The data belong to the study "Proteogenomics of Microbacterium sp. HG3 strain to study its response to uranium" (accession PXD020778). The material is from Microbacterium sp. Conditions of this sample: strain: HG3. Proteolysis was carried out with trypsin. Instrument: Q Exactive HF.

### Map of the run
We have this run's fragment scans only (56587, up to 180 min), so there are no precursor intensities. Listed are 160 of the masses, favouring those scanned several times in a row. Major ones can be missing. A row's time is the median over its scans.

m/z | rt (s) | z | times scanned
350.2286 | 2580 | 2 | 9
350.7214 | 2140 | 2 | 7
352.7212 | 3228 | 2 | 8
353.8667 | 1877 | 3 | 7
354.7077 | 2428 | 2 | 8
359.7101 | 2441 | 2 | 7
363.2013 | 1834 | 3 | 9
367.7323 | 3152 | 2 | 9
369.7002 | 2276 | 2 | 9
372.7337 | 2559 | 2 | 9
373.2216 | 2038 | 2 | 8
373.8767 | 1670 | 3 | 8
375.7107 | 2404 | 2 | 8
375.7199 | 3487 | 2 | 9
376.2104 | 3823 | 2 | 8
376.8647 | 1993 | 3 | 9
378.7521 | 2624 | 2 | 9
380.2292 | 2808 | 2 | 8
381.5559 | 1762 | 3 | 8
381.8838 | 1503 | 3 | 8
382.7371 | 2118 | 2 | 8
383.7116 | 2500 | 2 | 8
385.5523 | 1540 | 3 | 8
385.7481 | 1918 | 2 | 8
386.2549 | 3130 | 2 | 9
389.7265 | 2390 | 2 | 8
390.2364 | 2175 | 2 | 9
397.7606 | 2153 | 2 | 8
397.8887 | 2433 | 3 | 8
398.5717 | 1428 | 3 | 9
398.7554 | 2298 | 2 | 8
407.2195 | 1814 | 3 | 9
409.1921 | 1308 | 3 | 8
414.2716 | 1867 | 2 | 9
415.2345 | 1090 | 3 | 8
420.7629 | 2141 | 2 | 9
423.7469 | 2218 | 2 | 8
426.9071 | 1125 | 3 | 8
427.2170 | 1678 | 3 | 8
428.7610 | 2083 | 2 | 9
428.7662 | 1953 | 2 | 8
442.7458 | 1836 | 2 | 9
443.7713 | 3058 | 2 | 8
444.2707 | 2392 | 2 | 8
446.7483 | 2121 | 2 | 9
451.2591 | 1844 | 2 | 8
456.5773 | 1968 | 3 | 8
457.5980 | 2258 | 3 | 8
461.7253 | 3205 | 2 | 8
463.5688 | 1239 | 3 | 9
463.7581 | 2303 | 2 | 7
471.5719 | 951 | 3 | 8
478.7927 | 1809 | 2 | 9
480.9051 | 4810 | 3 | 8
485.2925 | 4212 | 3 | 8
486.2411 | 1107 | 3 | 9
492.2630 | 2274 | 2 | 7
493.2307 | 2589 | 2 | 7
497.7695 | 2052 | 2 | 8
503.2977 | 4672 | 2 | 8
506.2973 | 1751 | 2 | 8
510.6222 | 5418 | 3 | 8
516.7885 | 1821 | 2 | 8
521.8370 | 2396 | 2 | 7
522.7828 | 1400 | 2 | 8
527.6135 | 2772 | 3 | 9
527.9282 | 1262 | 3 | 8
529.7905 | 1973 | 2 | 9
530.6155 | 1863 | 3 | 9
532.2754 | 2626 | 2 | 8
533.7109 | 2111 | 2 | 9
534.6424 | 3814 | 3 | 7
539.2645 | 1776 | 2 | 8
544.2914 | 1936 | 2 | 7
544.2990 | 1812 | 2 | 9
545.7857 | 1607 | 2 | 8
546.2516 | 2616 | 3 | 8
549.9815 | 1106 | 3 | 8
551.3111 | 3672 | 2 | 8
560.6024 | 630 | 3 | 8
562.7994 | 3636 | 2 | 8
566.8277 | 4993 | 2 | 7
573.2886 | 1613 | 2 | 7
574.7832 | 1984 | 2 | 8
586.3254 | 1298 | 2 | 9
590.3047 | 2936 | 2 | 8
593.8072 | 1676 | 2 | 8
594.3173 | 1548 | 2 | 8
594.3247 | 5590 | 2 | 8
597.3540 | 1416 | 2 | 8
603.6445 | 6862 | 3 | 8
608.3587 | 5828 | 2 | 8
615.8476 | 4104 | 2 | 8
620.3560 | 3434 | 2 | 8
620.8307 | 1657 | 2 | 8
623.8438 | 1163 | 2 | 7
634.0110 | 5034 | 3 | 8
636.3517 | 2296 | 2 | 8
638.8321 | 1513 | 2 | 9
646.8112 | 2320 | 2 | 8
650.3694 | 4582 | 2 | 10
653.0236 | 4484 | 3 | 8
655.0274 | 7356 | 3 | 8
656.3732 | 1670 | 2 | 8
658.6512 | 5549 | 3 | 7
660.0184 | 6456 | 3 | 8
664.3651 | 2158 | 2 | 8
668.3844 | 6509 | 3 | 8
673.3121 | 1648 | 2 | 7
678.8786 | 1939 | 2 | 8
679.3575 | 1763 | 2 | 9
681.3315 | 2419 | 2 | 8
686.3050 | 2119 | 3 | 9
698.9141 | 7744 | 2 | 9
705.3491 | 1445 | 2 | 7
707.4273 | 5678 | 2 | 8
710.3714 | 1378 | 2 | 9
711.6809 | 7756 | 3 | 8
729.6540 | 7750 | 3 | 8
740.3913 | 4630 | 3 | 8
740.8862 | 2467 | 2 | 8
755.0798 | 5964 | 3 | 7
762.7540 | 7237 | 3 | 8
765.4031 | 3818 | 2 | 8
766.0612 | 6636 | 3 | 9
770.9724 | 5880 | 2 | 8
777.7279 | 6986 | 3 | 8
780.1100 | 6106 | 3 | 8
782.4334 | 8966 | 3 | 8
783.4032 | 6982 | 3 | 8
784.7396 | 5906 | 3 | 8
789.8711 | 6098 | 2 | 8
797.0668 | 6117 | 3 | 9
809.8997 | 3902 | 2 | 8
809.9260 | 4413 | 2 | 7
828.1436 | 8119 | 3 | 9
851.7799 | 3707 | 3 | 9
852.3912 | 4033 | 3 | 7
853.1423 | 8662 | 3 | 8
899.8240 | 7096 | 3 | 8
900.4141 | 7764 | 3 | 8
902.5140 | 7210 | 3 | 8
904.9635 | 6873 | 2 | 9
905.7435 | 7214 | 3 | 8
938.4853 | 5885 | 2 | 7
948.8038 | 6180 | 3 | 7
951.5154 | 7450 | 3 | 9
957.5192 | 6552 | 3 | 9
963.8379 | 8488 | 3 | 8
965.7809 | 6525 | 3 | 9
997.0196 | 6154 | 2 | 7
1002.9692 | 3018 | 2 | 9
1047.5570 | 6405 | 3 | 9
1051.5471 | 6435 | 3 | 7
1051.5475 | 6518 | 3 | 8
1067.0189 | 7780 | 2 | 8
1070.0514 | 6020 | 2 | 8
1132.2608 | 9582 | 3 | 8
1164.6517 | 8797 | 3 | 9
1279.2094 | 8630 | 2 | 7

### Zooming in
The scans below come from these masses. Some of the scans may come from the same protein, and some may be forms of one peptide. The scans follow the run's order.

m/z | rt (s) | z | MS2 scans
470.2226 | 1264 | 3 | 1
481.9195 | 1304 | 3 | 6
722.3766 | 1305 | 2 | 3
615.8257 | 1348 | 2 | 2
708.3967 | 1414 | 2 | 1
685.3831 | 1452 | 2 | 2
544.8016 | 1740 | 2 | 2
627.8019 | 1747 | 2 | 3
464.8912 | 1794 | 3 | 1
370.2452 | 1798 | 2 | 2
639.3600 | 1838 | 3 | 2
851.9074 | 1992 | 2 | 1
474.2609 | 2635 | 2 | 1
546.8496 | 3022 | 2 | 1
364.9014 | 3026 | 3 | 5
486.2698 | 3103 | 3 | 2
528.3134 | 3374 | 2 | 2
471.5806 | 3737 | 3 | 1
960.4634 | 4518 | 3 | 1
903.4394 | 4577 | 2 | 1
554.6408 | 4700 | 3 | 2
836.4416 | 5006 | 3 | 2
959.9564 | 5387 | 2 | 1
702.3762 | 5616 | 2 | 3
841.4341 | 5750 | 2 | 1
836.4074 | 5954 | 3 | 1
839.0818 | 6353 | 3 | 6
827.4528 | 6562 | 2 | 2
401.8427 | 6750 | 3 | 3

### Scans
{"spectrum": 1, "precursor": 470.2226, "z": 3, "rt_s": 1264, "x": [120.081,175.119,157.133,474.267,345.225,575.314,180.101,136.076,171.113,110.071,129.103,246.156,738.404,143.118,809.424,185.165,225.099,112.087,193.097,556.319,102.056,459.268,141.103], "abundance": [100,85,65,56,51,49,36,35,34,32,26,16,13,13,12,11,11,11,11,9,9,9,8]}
Rank 1: LM(+15.99)SHDSFTEVAR
Assignment confidence: high, 99%
Other candidates: none in contention
Protein: Bifunctional (P)ppGpp synthetase/guanosine-3',5'-bis(Diphosphate) 3'-pyrophosphohydrolase (NMQ05_08710, A0ACD4BAH1, Microbacterium maritypicum)
Peaks accounted for:
imm F 120.081
y1 175.119
y4 474.267
y3 345.225
y5 575.314
internal-VA 171.113
imm H 110.071
y2 246.156
internal-VA-CO 143.118
internal-SH 225.099
imm R-NH3 112.087
imm E 102.056

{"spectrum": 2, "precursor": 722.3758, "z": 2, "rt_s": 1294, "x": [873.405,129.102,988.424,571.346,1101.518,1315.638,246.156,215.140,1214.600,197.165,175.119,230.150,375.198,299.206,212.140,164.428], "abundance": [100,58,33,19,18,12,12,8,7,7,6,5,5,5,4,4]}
Rank 1: KTLIDPNATDEAR
Assignment confidence: high, 99%
Other candidates: none in contention
Peaks accounted for:
y8 873.405
y9 988.424
b5 571.346
y10 1101.518
y12 1315.638
y2 246.156
internal-TL 215.140
y11 1214.600
y1 175.119
b2 230.150
y3 375.198
b2-H2O 212.140

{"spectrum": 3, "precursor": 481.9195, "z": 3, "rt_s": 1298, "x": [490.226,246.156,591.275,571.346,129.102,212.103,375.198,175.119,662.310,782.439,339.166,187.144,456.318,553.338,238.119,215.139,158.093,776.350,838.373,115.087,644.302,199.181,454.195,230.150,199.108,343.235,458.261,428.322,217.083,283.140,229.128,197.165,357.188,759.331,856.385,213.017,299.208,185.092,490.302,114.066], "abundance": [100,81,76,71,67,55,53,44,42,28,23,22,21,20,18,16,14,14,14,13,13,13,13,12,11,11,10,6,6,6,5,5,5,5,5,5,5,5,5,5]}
The same neutral mass as scan 2, in a different charge state and at about the same time. Recurring here: scan 2's b2, b5, y1, y2 and y3.
Rank 1: KTLIDPNATDEAR
Assignment confidence: high, 99%
Other candidates: none in contention
Peaks accounted for:
y4 490.226
y2 246.156
y5 591.275
b5 571.346
internal-PN 212.103
y3 375.198
y1 175.119
y6 662.310
b7 782.439
internal-TL-CO 187.144
b4 456.318
b5-H2O 553.338
internal-TL 215.139
y1-NH3 158.093
y7 776.350
y6-H2O 644.302
b2 230.150
b3 343.235
a4 428.322
internal-TD 217.083
internal-PNA 283.140
y2-NH3 229.128
y3-H2O 357.188
y7-NH3 759.331
y8-NH3 856.385

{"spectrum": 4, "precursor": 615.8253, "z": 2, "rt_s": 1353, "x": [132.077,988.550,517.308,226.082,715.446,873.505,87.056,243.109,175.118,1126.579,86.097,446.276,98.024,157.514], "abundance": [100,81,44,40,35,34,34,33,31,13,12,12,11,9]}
Rank 1: NQDGTVVATAVR
Assignment confidence: high, 99%
Other candidates: none in contention
Protein: MaoC family dehydratase (PWF71_08525, A0AAJ5VEA8, Microbacterium maritypicum)
Peaks accounted for:
y10 988.550
y5 517.308
b2-NH3 226.082
y7 715.446
y9 873.505
a1 87.056
b2 243.109
y1 175.118
y4 446.276

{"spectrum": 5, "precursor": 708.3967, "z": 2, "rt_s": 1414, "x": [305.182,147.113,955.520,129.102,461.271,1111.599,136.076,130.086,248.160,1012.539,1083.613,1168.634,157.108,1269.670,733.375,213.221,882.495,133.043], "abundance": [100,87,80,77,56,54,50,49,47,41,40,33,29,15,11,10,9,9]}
Rank 1: RPLLATSTDGVGTK
Assignment confidence: fairly high, 90%
Other candidates: none in contention
Protein: Phosphoribosylformylglycinamidine cyclo-ligase (purM, A0ACD4B6V3, Microbacterium maritypicum)
Peaks accounted for:
y3 305.182
y1 147.113
b9 955.520
y1-H2O 129.102
y5 461.271
y1-NH3 130.086
y2 248.160
b10 1012.539
b12 1168.634
b13 1269.670

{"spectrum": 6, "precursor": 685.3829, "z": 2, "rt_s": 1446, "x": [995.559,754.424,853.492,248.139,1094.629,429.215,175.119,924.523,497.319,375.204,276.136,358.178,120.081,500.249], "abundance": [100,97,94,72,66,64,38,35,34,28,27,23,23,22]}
Rank 1: QFVAAVGAEPRPK
Assignment confidence: high, 99%
Other candidates: none in contention
Protein: Succinyl-diaminopimelate desuccinylase (dapE, A0AAJ5V8N6, Microbacterium maritypicum)
Peaks accounted for:
y10 995.559
y7 754.424
y8 853.492
a2 248.139
y11 1094.629
b4-NH3 429.215
y9 924.523
y4 497.319
b3 375.204
b2 276.136
b3-NH3 358.178
imm F 120.081
b5-NH3 500.249

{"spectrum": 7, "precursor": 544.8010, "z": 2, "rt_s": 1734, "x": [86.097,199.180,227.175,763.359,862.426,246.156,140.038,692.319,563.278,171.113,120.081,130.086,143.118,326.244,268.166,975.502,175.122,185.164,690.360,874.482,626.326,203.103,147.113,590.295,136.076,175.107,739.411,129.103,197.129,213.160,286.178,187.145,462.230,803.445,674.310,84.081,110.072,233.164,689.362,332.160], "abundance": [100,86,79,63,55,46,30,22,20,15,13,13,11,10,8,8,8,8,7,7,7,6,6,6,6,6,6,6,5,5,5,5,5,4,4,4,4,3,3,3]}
Rank 1: LLVAETTDAR
Assignment confidence: high, 99%
Other candidates: none in contention
Peaks accounted for:
imm L/I 86.097
a2 199.180
b2 227.175
y7 763.359
y8 862.426
y2 246.156
y6 692.319
y5 563.278
internal-VA 171.113
internal-VA-CO 143.118
b3 326.244
y9 975.502
internal-LV-CO 185.164
internal-TT 203.103
internal-TT-CO 175.107
internal-LV 213.160
y4 462.230
y6-H2O 674.310

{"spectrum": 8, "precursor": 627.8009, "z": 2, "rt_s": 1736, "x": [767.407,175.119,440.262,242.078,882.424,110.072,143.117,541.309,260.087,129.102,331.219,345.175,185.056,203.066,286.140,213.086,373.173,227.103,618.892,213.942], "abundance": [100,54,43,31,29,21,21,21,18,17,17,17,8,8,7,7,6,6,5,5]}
Rank 1: DSGIDPETPPRA
Assignment confidence: high, 99%
Other candidates: none in contention
Protein: Sec-independent protein translocase protein TatA (tatA, A0AAJ5VE51, Microbacterium maritypicum)
Peaks accounted for:
y7 767.407
y4 440.262
b3-H2O 242.078
y8 882.424
y5 541.309
b3 260.087
a4 345.175
b2-H2O 185.056
b2 203.066
internal-GID 286.140
internal-DP 213.086
b4 373.173
internal-PE 227.103

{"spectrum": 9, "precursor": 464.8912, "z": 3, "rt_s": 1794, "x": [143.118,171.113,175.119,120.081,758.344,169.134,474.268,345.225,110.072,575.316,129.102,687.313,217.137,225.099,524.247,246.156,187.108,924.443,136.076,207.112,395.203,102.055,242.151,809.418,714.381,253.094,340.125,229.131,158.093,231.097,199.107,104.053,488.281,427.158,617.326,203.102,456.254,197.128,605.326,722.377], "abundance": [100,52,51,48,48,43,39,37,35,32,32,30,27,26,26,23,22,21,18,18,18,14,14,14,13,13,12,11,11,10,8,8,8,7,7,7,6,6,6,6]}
Compared with scan 1, the neutral mass is about 15.99 Da lighter. Recurring here: that scan's y1, y2, y3, y4 and y5.
Rank 1: LMSHDSFTEVAR
Assignment confidence: high, 99%
Other candidates: none in contention
Protein: Bifunctional (P)ppGpp synthetase/guanosine-3',5'-bis(Diphosphate) 3'-pyrophosphohydrolase (NMQ05_08710, A0ACD4BAH1, Microbacterium maritypicum)
Peaks accounted for:
y1 175.119
imm F 120.081
y4 474.268
y3 345.225
imm H 110.072
y5 575.316
a2 217.137
y2 246.156
y8 924.443
imm E 102.055
y7 809.418
internal-SHD 340.125
y2-NH3 229.131
y1-NH3 158.093
imm M 104.053
internal-SHDS 427.158
y4-H2O 456.254
y6 722.377
Probably co-isolated: GLAYEGYR, 2+, precursor 464.73. Ions: b2 171.113, b3 242.151, y3 395.203, y4 524.247, y5 687.313, y6 758.344

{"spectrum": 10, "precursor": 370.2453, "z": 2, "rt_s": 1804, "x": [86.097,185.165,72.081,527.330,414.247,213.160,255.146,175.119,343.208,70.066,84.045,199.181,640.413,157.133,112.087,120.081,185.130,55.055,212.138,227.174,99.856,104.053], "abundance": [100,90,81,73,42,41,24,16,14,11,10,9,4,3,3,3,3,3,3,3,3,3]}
Rank 1: VLLAAPR
Assignment confidence: fairly high, 95%
Other candidates: none in contention
Protein: 4-hydroxy-3-methylbut-2-enyl diphosphate reductase (ispH, A0AAJ5SHI0, Microbacterium maritypicum)
Peaks accounted for:
imm L/I 86.097
a2 185.165
imm V 72.081
y5 527.330
y4 414.247
b2 213.160
y2-NH3 255.146
y1 175.119
y3 343.208
imm P 70.066
internal-LL-CO 199.181
y6 640.413
internal-LA-CO 157.133
imm R-NH3 112.087
internal-LA 185.130
internal-LL 227.174

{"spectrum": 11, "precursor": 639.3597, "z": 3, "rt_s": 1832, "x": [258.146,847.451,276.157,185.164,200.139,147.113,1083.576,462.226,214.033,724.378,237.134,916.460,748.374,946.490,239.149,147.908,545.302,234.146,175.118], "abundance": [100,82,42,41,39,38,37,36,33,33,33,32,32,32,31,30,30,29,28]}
Rank 1: KQIVHNIHVVTELEEK
Assignment confidence: fairly high, 90%
Other candidates: none in contention
Protein: 4-hydroxy-3-methylbut-2-enyl diphosphate reductase (ispH, A0AAJ5SHI0, Microbacterium maritypicum)
Peaks accounted for:
y2-H2O 258.146
y7 847.451
y2 276.157
y1 147.113
y9 1083.576
y12 2+ 724.378
internal-VH 237.134
y6 748.374
y8 946.490
b2-H2O 239.149

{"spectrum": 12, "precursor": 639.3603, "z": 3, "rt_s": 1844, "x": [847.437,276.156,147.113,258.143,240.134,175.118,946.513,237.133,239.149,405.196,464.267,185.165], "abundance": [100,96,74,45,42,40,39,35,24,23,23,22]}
The same precursor as scan 11 and at about the same time. Shared peaks include scan 11's y1, y2 and y7.
Rank 1: KQIVHNIHVVTELEEK
Assignment confidence: fairly high, 90%
Other candidates: none in contention
Protein: 4-hydroxy-3-methylbut-2-enyl diphosphate reductase (ispH, A0AAJ5SHI0, Microbacterium maritypicum)
Peaks accounted for:
y7 847.437
y2 276.156
y1 147.113
y2-H2O 258.143
b2-NH3 240.134
y8 946.513
internal-VH 237.133
b2-H2O 239.149
y3 405.196

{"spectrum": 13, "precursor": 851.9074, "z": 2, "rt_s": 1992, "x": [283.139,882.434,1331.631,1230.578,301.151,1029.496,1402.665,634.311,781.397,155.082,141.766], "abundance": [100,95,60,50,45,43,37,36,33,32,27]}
Rank 1: ATQATSNFTFNNSTAK
Assignment confidence: fairly high, 90%
Other candidates: none in contention
Peaks accounted for:
b3-H2O 283.139
y8 882.434
y12 1331.631
y11 1230.578
b3 301.151
y9 1029.496
y13 1402.665
y6 634.311
y7 781.397
b2-H2O 155.082

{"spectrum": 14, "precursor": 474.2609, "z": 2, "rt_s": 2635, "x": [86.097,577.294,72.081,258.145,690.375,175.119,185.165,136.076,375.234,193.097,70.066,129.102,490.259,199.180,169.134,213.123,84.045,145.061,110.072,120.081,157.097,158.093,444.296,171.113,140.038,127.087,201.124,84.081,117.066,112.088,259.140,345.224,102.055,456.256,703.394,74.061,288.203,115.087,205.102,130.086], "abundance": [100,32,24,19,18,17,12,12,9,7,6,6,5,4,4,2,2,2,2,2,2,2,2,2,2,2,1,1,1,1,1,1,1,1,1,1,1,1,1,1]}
Rank 1: SGLLSDVTR
Assignment confidence: high, 99%
Other candidates: none in contention
Protein: Bifunctional (P)ppGpp synthetase/guanosine-3',5'-bis(Diphosphate) 3'-pyrophosphohydrolase (NMQ05_08710, A0ACD4BAH1, Microbacterium maritypicum)
Peaks accounted for:
imm L/I 86.097
y5 577.294
imm V 72.081
b3 258.145
y6 690.375
y1 175.119
y3 375.234
y4 490.259
b2 145.061
y1-NH3 158.093
internal-GL 171.113
internal-LS 201.124
a2 117.066
imm R-NH3 112.088
y2-NH3 259.140
imm T 74.061

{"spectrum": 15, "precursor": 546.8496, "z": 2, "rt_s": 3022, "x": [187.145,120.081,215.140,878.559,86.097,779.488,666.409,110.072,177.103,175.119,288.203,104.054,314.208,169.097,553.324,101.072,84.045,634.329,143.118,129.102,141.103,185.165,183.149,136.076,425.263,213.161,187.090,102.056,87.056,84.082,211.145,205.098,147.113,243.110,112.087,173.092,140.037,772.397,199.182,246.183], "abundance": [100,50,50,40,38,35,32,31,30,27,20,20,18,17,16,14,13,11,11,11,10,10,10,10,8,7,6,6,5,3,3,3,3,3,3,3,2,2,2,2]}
Rank 1: TIVLLQHLR
Assignment confidence: high, 99%
Other candidates: none in contention
Peaks accounted for:
a2 187.145
b2 215.140
y7 878.559
imm L/I 86.097
y6 779.488
y5 666.409
imm H 110.072
y1 175.119
y2 288.203
b3 314.208
y4 553.324
imm Q 101.072
imm Q-NH3 84.045
internal-IV-CO 185.165
y3 425.263
internal-IV 213.161
imm R-NH3 112.087

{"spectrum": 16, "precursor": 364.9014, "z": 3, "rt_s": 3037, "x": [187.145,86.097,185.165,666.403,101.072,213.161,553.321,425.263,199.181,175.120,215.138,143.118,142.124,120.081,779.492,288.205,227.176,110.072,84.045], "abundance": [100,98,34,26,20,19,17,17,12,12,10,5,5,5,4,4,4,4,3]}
Same neutral mass as scan 15, at another charge and at about the same time. The peaks in common include scan 15's b2, y1, y2, y3, y4, y5 and y6.
Rank 1: TIVLLQHLR
Assignment confidence: high, 99%
Other candidates: none in contention
Peaks accounted for:
a2 187.145
imm L/I 86.097
internal-IV-CO 185.165
y5 666.403
imm Q 101.072
internal-IV 213.161
y4 553.321
y3 425.263
internal-LL-CO 199.181
y1 175.120
b2 215.138
y6 779.492
y2 288.205
internal-LL 227.176
imm H 110.072
imm Q-NH3 84.045

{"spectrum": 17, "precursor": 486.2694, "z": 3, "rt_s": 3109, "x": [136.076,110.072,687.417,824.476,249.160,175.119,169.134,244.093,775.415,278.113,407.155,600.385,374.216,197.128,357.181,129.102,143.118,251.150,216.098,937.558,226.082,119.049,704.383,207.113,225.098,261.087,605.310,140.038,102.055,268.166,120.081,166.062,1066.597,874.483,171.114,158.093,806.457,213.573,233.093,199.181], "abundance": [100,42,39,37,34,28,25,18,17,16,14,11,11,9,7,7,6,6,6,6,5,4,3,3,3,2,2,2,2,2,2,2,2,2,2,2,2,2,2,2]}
Rank 1: IYNEIHSLIAQR
Assignment confidence: high, 99%
Other candidates: none in contention
Protein: Bifunctional (P)ppGpp synthetase/guanosine-3',5'-bis(Diphosphate) 3'-pyrophosphohydrolase (NMQ05_08710, A0ACD4BAH1, Microbacterium maritypicum)
Peaks accounted for:
imm Y 136.076
imm H 110.072
y6 687.417
y7 824.476
a2 249.160
y1 175.119
internal-NE 244.093
internal-YN 278.113
internal-YNE 407.155
y5 600.385
y3 374.216
internal-NEI 357.181
internal-IH 251.150
internal-NE-CO 216.098
y8 937.558
internal-NE-H2O 226.082
internal-HS 225.098
imm E 102.055
y9 1066.597
y1-NH3 158.093
y7-H2O 806.457

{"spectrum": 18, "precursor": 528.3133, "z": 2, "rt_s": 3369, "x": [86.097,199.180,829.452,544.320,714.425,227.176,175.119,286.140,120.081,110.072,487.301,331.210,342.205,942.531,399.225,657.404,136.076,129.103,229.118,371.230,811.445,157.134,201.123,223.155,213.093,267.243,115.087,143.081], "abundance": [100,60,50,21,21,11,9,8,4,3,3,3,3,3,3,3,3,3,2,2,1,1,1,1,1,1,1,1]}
Rank 1: LIDGLGGVGVR
Assignment confidence: high, 99%
Other candidates: none in contention
Peaks accounted for:
imm L/I 86.097
a2 199.180
y9 829.452
y6 544.320
y8 714.425
b2 227.176
y1 175.119
internal-IDG 286.140
y5 487.301
y3 331.210
b3 342.205
y10 942.531
b4 399.225
y7 657.404
internal-ID 229.118
a4 371.230
y9-H2O 811.445
internal-ID-CO 201.123

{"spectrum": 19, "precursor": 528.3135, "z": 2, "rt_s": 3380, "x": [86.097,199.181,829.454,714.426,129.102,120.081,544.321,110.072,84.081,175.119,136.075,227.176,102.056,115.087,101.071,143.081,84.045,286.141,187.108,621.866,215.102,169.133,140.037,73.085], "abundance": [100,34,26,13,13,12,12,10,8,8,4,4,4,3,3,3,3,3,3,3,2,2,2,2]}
The same precursor as scan 18 and at about the same time. Recurring here: that scan's b2, y1, y6, y8 and y9.
Rank 1: LIDGLGGVGVR
Assignment confidence: fairly high, 90%
Other candidates: none in contention
Peaks accounted for:
imm L/I 86.097
a2 199.181
y9 829.454
y8 714.426
y6 544.321
y1 175.119
b2 227.176
internal-IDG 286.141

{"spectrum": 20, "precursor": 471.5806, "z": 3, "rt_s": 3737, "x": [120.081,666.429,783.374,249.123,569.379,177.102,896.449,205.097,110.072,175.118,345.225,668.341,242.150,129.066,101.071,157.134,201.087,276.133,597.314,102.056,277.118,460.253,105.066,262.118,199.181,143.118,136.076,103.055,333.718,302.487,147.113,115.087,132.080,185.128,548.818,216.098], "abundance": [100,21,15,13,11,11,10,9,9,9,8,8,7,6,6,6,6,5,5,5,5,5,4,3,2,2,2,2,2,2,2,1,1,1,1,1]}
Rank 1: AGFGALLDAHDGIR
Assignment confidence: high, 99%
Other candidates: none in contention
Peaks accounted for:
imm F 120.081
y7 783.374
internal-GF-CO 177.102
y8 896.449
internal-GF 205.097
imm H 110.072
y1 175.118
y3 345.225
y6 668.341
internal-GAL 242.150
b2 129.066
a2 101.071
internal-AL-CO 157.134
b3 276.133
y5 597.314
y4 460.253
internal-GFG 262.118
internal-AL 185.128

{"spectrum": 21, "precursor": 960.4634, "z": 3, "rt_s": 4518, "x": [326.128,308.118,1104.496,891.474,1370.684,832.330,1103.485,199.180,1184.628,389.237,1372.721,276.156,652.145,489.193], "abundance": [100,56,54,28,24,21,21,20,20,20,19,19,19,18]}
Rank 1: GMHYEDVSALYAAVGEGHVSTQSVLEK as its M+2 isotope
Assignment confidence: fairly high, 90%
Other candidates: none in contention
Protein: Bifunctional (P)ppGpp synthetase/guanosine-3',5'-bis(Diphosphate) 3'-pyrophosphohydrolase (NMQ05_08710, A0ACD4BAH1, Microbacterium maritypicum)
Peaks accounted for:
b3 326.128
b3-H2O 308.118
b10 isotope 1104.496
y8 891.474
y13 1370.684
b7 832.330
b10 1103.485
y11 1184.628
y3 389.237
y2 276.156
b4 489.193

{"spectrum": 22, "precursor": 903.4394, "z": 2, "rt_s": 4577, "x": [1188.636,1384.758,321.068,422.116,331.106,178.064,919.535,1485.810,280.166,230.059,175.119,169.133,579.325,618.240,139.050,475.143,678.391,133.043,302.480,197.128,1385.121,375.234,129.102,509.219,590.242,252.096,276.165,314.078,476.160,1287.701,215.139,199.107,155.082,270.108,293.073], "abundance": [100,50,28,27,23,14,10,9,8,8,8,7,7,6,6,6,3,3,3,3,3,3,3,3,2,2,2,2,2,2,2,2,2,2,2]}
Rank 1: C(+57.02)C(+57.02)TPVPGDQIVGFVTR
Assignment confidence: high, 99%
Other candidates: none in contention
Protein: Bifunctional (P)ppGpp synthetase/guanosine-3',5'-bis(Diphosphate) 3'-pyrophosphohydrolase (NMQ05_08710, A0ACD4BAH1, Microbacterium maritypicum)
Peaks accounted for:
y11 1188.636
y13 1384.758
b2 321.068
b3 422.116
y8 919.535
y14 1485.810
y1 175.119
internal-PV-CO 169.133
y5 579.325
b5 618.240
y6 678.391
a1 133.043
internal-PV 197.128
y3 375.234
a5 590.242
y2 276.165
y12 1287.701
internal-TP 199.107
internal-PG 155.082
internal-PGD 270.108
a2 293.073

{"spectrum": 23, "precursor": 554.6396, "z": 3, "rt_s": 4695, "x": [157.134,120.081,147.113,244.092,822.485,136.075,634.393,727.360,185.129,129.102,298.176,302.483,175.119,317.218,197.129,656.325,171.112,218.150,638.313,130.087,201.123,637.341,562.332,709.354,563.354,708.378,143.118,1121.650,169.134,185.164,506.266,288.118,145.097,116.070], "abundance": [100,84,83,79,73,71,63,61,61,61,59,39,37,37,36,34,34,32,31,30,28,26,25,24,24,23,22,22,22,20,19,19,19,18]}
Rank 1: TPVTADAALSTAFVVAK
Assignment confidence: high, 99%
Other candidates: none in contention
Peaks accounted for:
internal-AL-CO 157.134
imm F 120.081
y1 147.113
y6 634.393
b8 727.360
internal-AL 185.129
y1-H2O 129.102
b3 298.176
y3 317.218
internal-PV 197.129
b7 656.325
a2 171.112
y2 218.150
b7-H2O 638.313
y1-NH3 130.087
y2-NH3 201.123
b8-H2O 709.354
y5 563.354
internal-PV-CO 169.134
internal-TAD 288.118

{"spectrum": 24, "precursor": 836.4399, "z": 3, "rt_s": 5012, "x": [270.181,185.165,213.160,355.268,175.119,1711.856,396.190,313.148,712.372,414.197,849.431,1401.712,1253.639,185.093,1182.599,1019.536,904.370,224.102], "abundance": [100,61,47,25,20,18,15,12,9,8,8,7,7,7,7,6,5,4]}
Rank 1: VIGLPSGATPVDFAYAVHTEIGHR
Assignment confidence: fairly high, 90%
Other candidates: none in contention
Protein: Bifunctional (P)ppGpp synthetase/guanosine-3',5'-bis(Diphosphate) 3'-pyrophosphohydrolase (NMQ05_08710, A0ACD4BAH1, Microbacterium maritypicum)
Peaks accounted for:
b3 270.181
a2 185.165
b2 213.160
y1 175.119
y15 1711.856
internal-PSGA 313.148
y6 712.372
internal-PSGAT 414.197
y7 849.431
y11 1253.639
internal-PS 185.093
y10 1182.599
y9 1019.536

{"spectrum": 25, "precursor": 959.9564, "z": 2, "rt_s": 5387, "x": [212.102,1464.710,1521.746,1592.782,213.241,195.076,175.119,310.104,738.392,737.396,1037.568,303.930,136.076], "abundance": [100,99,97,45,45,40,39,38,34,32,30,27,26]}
Rank 1: NPDAGPSQ(+0.98)DWLGFVASTR
Assignment confidence: medium, 80%
Other candidates: none in contention
Protein: Bifunctional (P)ppGpp synthetase/guanosine-3',5'-bis(Diphosphate) 3'-pyrophosphohydrolase (NMQ05_08710, A0ACD4BAH1, Microbacterium maritypicum), if the peptide is right
Peaks accounted for:
b2 212.102
y13 1464.710
y14 1521.746
y15 1592.782
b2-NH3 195.076
y1 175.119
b3-NH3 310.104
y7 737.396

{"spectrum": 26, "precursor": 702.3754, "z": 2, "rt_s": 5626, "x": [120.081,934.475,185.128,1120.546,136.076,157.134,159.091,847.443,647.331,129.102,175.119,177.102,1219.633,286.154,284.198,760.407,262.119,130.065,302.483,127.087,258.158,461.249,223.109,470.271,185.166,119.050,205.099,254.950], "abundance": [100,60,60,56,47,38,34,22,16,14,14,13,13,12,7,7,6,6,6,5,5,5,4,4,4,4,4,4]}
Rank 1: ALVWSSLWNATR
Assignment confidence: high, 99%
Other candidates: none in contention
Protein: Aminopeptidase N (pepN, A0AAD3X676, Microbacterium maritypicum)
Peaks accounted for:
y8 934.475
b2 185.128
y9 1120.546
a2 157.134
imm W 159.091
y7 847.443
y5 647.331
y1 175.119
y10 1219.633
internal-VW 286.154
b3 284.198
y6 760.407
y2-H2O 258.158
y4 461.249
b4 470.271

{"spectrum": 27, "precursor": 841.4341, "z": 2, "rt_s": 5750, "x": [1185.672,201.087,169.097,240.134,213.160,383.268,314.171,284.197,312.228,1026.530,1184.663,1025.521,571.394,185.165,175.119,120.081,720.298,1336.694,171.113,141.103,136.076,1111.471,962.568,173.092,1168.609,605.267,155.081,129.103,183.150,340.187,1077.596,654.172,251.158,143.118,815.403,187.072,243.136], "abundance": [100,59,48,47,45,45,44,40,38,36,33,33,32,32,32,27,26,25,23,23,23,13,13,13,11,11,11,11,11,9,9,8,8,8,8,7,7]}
Rank 1: GREFDDIYDLIGIR
Assignment confidence: fairly high, 90%
Other candidates: none in contention
Protein: Bifunctional (P)ppGpp synthetase/guanosine-3',5'-bis(Diphosphate) 3'-pyrophosphohydrolase (NMQ05_08710, A0ACD4BAH1, Microbacterium maritypicum)
Peaks accounted for:
y5 571.394
y1 175.119
imm F 120.081
b6 720.298
imm Y 136.076
b9 1111.471
y8 962.568
b5 605.267
y9 1077.596

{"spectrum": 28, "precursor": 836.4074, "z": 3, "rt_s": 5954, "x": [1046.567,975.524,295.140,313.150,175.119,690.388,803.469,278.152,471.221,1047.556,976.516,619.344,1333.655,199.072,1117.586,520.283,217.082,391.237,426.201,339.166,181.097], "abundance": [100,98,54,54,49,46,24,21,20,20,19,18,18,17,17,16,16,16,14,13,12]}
Rank 1: ASPTNPYSEAGVDTAAGDLAVELMK
Assignment confidence: fairly high, 90%
Other candidates: none in contention
Protein: Phosphoribosylformylglycinamidine cyclo-ligase (purM, A0ACD4B6V3, Microbacterium maritypicum)
Peaks accounted for:
y10 1046.567
y9 975.524
internal-PTN-H2O 295.140
internal-PTN 313.150
y6 690.388
y7 803.469
y2 278.152
b5 471.221
y5 619.344
y13 1333.655
internal-SE-H2O 199.072
y11 1117.586
y4 520.283
internal-SE 217.082
y3 391.237
b4-H2O 339.166

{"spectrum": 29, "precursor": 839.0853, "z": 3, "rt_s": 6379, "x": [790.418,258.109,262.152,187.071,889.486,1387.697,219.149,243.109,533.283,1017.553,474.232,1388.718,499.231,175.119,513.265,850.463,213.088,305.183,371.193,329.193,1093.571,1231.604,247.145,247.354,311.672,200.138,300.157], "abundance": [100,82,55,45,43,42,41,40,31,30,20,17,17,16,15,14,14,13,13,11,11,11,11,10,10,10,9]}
Rank 1: DAAIAALNAEGMPSWQVGTVGFGPR
Assignment confidence: fairly high, 90%
Other candidates: none in contention
Protein: Phosphoribosylformylglycinamidine cyclo-ligase (purM, A0ACD4B6V3, Microbacterium maritypicum)
Peaks accounted for:
y8 790.418
b3 258.109
b2 187.071
y9 889.486
y13 1387.697
y5 533.283
y10 1017.553
internal-PSWQ 499.231
y1 175.119
b6 513.265
b4 371.193
y3 329.193

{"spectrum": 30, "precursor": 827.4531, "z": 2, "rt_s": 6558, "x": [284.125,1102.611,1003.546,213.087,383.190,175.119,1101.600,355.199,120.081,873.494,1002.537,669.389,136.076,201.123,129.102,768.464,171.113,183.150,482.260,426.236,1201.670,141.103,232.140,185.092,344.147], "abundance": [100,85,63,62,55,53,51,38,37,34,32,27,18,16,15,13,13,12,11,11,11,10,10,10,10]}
Rank 1: VAPDAVVEASWALLGR
Assignment confidence: fairly high, 90%
Other candidates: none in contention
Peaks accounted for:
internal-APD 284.125
b4 383.190
y1 175.119
y10 1101.600
a4 355.199
y8 873.494
y9 1002.537
b2 171.113
internal-PDAVV 482.260
y2 232.140

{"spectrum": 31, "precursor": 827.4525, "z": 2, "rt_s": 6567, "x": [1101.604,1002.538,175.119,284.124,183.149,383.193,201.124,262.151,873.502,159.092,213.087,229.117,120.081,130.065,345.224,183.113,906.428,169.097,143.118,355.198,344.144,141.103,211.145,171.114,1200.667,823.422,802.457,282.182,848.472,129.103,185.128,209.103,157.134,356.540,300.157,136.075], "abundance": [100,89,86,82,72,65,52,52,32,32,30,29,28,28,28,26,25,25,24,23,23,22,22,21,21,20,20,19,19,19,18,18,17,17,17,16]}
The same precursor as scan 30 and at about the same time. Shared peaks include scan 30's b2, b4, y1, y8, y9 and y10.
Rank 1: VAPDAVVEASWALLGR
Assignment confidence: high, 99%
Other candidates: none in contention
Peaks accounted for:
y10 1101.604
y9 1002.538
y1 175.119
internal-APD 284.124
b4 383.193
internal-VE-CO 201.124
y8 873.502
imm W 159.092
internal-PD 213.087
internal-VE 229.117
y3 345.224
internal-AP 169.097
a2 143.118
a4 355.198
internal-AP-CO 141.103
b2 171.114
y11 1200.667
y7 802.457
internal-AL 185.128
internal-AL-CO 157.134
internal-VEA 300.157

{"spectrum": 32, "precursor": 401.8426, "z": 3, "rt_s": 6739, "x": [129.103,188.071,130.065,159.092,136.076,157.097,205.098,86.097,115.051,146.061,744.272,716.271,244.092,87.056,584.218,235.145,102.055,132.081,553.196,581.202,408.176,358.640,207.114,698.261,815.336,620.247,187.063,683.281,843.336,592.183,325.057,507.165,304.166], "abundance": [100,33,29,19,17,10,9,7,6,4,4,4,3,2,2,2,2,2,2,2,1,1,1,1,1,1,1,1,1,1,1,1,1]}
Rank 1: TDGDLDPEGER
Assignment confidence: low, 60%
Other candidates: none in contention
Protein: Aspartate--tRNA ligase (aspS, A0A147F8X5, Microbacterium testaceum), if the peptide is right
Peaks accounted for:
imm L/I 86.097
imm E 102.055
a8 815.336
b8 843.336
y2 304.166

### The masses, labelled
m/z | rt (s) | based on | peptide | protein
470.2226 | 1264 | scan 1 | LM(+15.99)SHDSFTEVAR | Bifunctional (P)ppGpp synthetase/guanosine-3',5'-bis(Diphosphate) 3'-pyrophosphohydrolase (A0ACD4BAH1)
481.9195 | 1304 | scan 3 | KTLIDPNATDEAR | -
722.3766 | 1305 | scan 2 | KTLIDPNATDEAR | -
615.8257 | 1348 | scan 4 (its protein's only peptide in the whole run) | NQDGTVVATAVR | MaoC family dehydratase (A0AAJ5VEA8) (rests on one peptide)
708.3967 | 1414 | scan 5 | RPLLATSTDGVGTK | purM
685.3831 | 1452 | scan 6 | QFVAAVGAEPRPK | dapE
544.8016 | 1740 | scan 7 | LLVAETTDAR | -
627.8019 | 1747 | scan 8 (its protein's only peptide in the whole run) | DSGIDPETPPRA | tatA (rests on one peptide)
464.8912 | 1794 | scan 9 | LMSHDSFTEVAR | Bifunctional (P)ppGpp synthetase/guanosine-3',5'-bis(Diphosphate) 3'-pyrophosphohydrolase (A0ACD4BAH1)
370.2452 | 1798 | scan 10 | VLLAAPR | ispH
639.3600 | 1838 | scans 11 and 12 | KQIVHNIHVVTELEEK | ispH
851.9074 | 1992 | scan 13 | ATQATSNFTFNNSTAK | -
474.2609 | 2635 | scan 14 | SGLLSDVTR | Bifunctional (P)ppGpp synthetase/guanosine-3',5'-bis(Diphosphate) 3'-pyrophosphohydrolase (A0ACD4BAH1)
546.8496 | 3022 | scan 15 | TIVLLQHLR | -
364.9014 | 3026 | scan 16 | TIVLLQHLR | -
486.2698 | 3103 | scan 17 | IYNEIHSLIAQR | Bifunctional (P)ppGpp synthetase/guanosine-3',5'-bis(Diphosphate) 3'-pyrophosphohydrolase (A0ACD4BAH1)
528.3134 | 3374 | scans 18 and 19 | LIDGLGGVGVR | -
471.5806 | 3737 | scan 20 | AGFGALLDAHDGIR | -
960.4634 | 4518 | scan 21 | GMHYEDVSALYAAVGEGHVSTQSVLEK as its M+2 isotope | Bifunctional (P)ppGpp synthetase/guanosine-3',5'-bis(Diphosphate) 3'-pyrophosphohydrolase (A0ACD4BAH1)
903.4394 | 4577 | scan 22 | C(+57.02)C(+57.02)TPVPGDQIVGFVTR | Bifunctional (P)ppGpp synthetase/guanosine-3',5'-bis(Diphosphate) 3'-pyrophosphohydrolase (A0ACD4BAH1)
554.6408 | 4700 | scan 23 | TPVTADAALSTAFVVAK | -
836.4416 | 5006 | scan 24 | VIGLPSGATPVDFAYAVHTEIGHR | Bifunctional (P)ppGpp synthetase/guanosine-3',5'-bis(Diphosphate) 3'-pyrophosphohydrolase (A0ACD4BAH1)
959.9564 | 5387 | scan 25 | NPDAGPSQ(+0.98)DWLGFVASTR (uncertain) | Bifunctional (P)ppGpp synthetase/guanosine-3',5'-bis(Diphosphate) 3'-pyrophosphohydrolase (A0ACD4BAH1), if the peptide is right
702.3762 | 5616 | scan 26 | ALVWSSLWNATR | pepN
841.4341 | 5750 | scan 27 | GREFDDIYDLIGIR | Bifunctional (P)ppGpp synthetase/guanosine-3',5'-bis(Diphosphate) 3'-pyrophosphohydrolase (A0ACD4BAH1)
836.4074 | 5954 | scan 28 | ASPTNPYSEAGVDTAAGDLAVELMK | purM
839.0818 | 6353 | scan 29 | DAAIAALNAEGMPSWQVGTVGFGPR | purM
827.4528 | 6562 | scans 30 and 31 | VAPDAVVEASWALLGR | -
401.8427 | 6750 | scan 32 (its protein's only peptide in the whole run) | TDGDLDPEGER (uncertain) | aspS, if the peptide is right (rests on one peptide)

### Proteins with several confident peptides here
- Scans 1, 9, 14, 17, 21, 22, 24 and 27: 7 peptides of Bifunctional (P)ppGpp synthetase/guanosine-3',5'-bis(Diphosphate) 3'-pyrophosphohydrolase (NMQ05_08710, A0ACD4BAH1, Microbacterium maritypicum). These scans cover residues 218-229, 275-288, 425-448, 534-572, 620-635 and 684-692 of its 750 residues. Scan 25 may belong here too.
- Scans 5, 28 and 29: 3 peptides of Phosphoribosylformylglycinamidine cyclo-ligase (purM, A0ACD4B6V3, Microbacterium maritypicum). These scans cover residues 3-27, 59-72 and 324-348 of its 376 residues.
- Scans 10, 11 and 12: 2 peptides of 4-hydroxy-3-methylbut-2-enyl diphosphate reductase (ispH, A0AAJ5SHI0, Microbacterium maritypicum). These scans cover residues 34-40 and 68-83 of its 359 residues.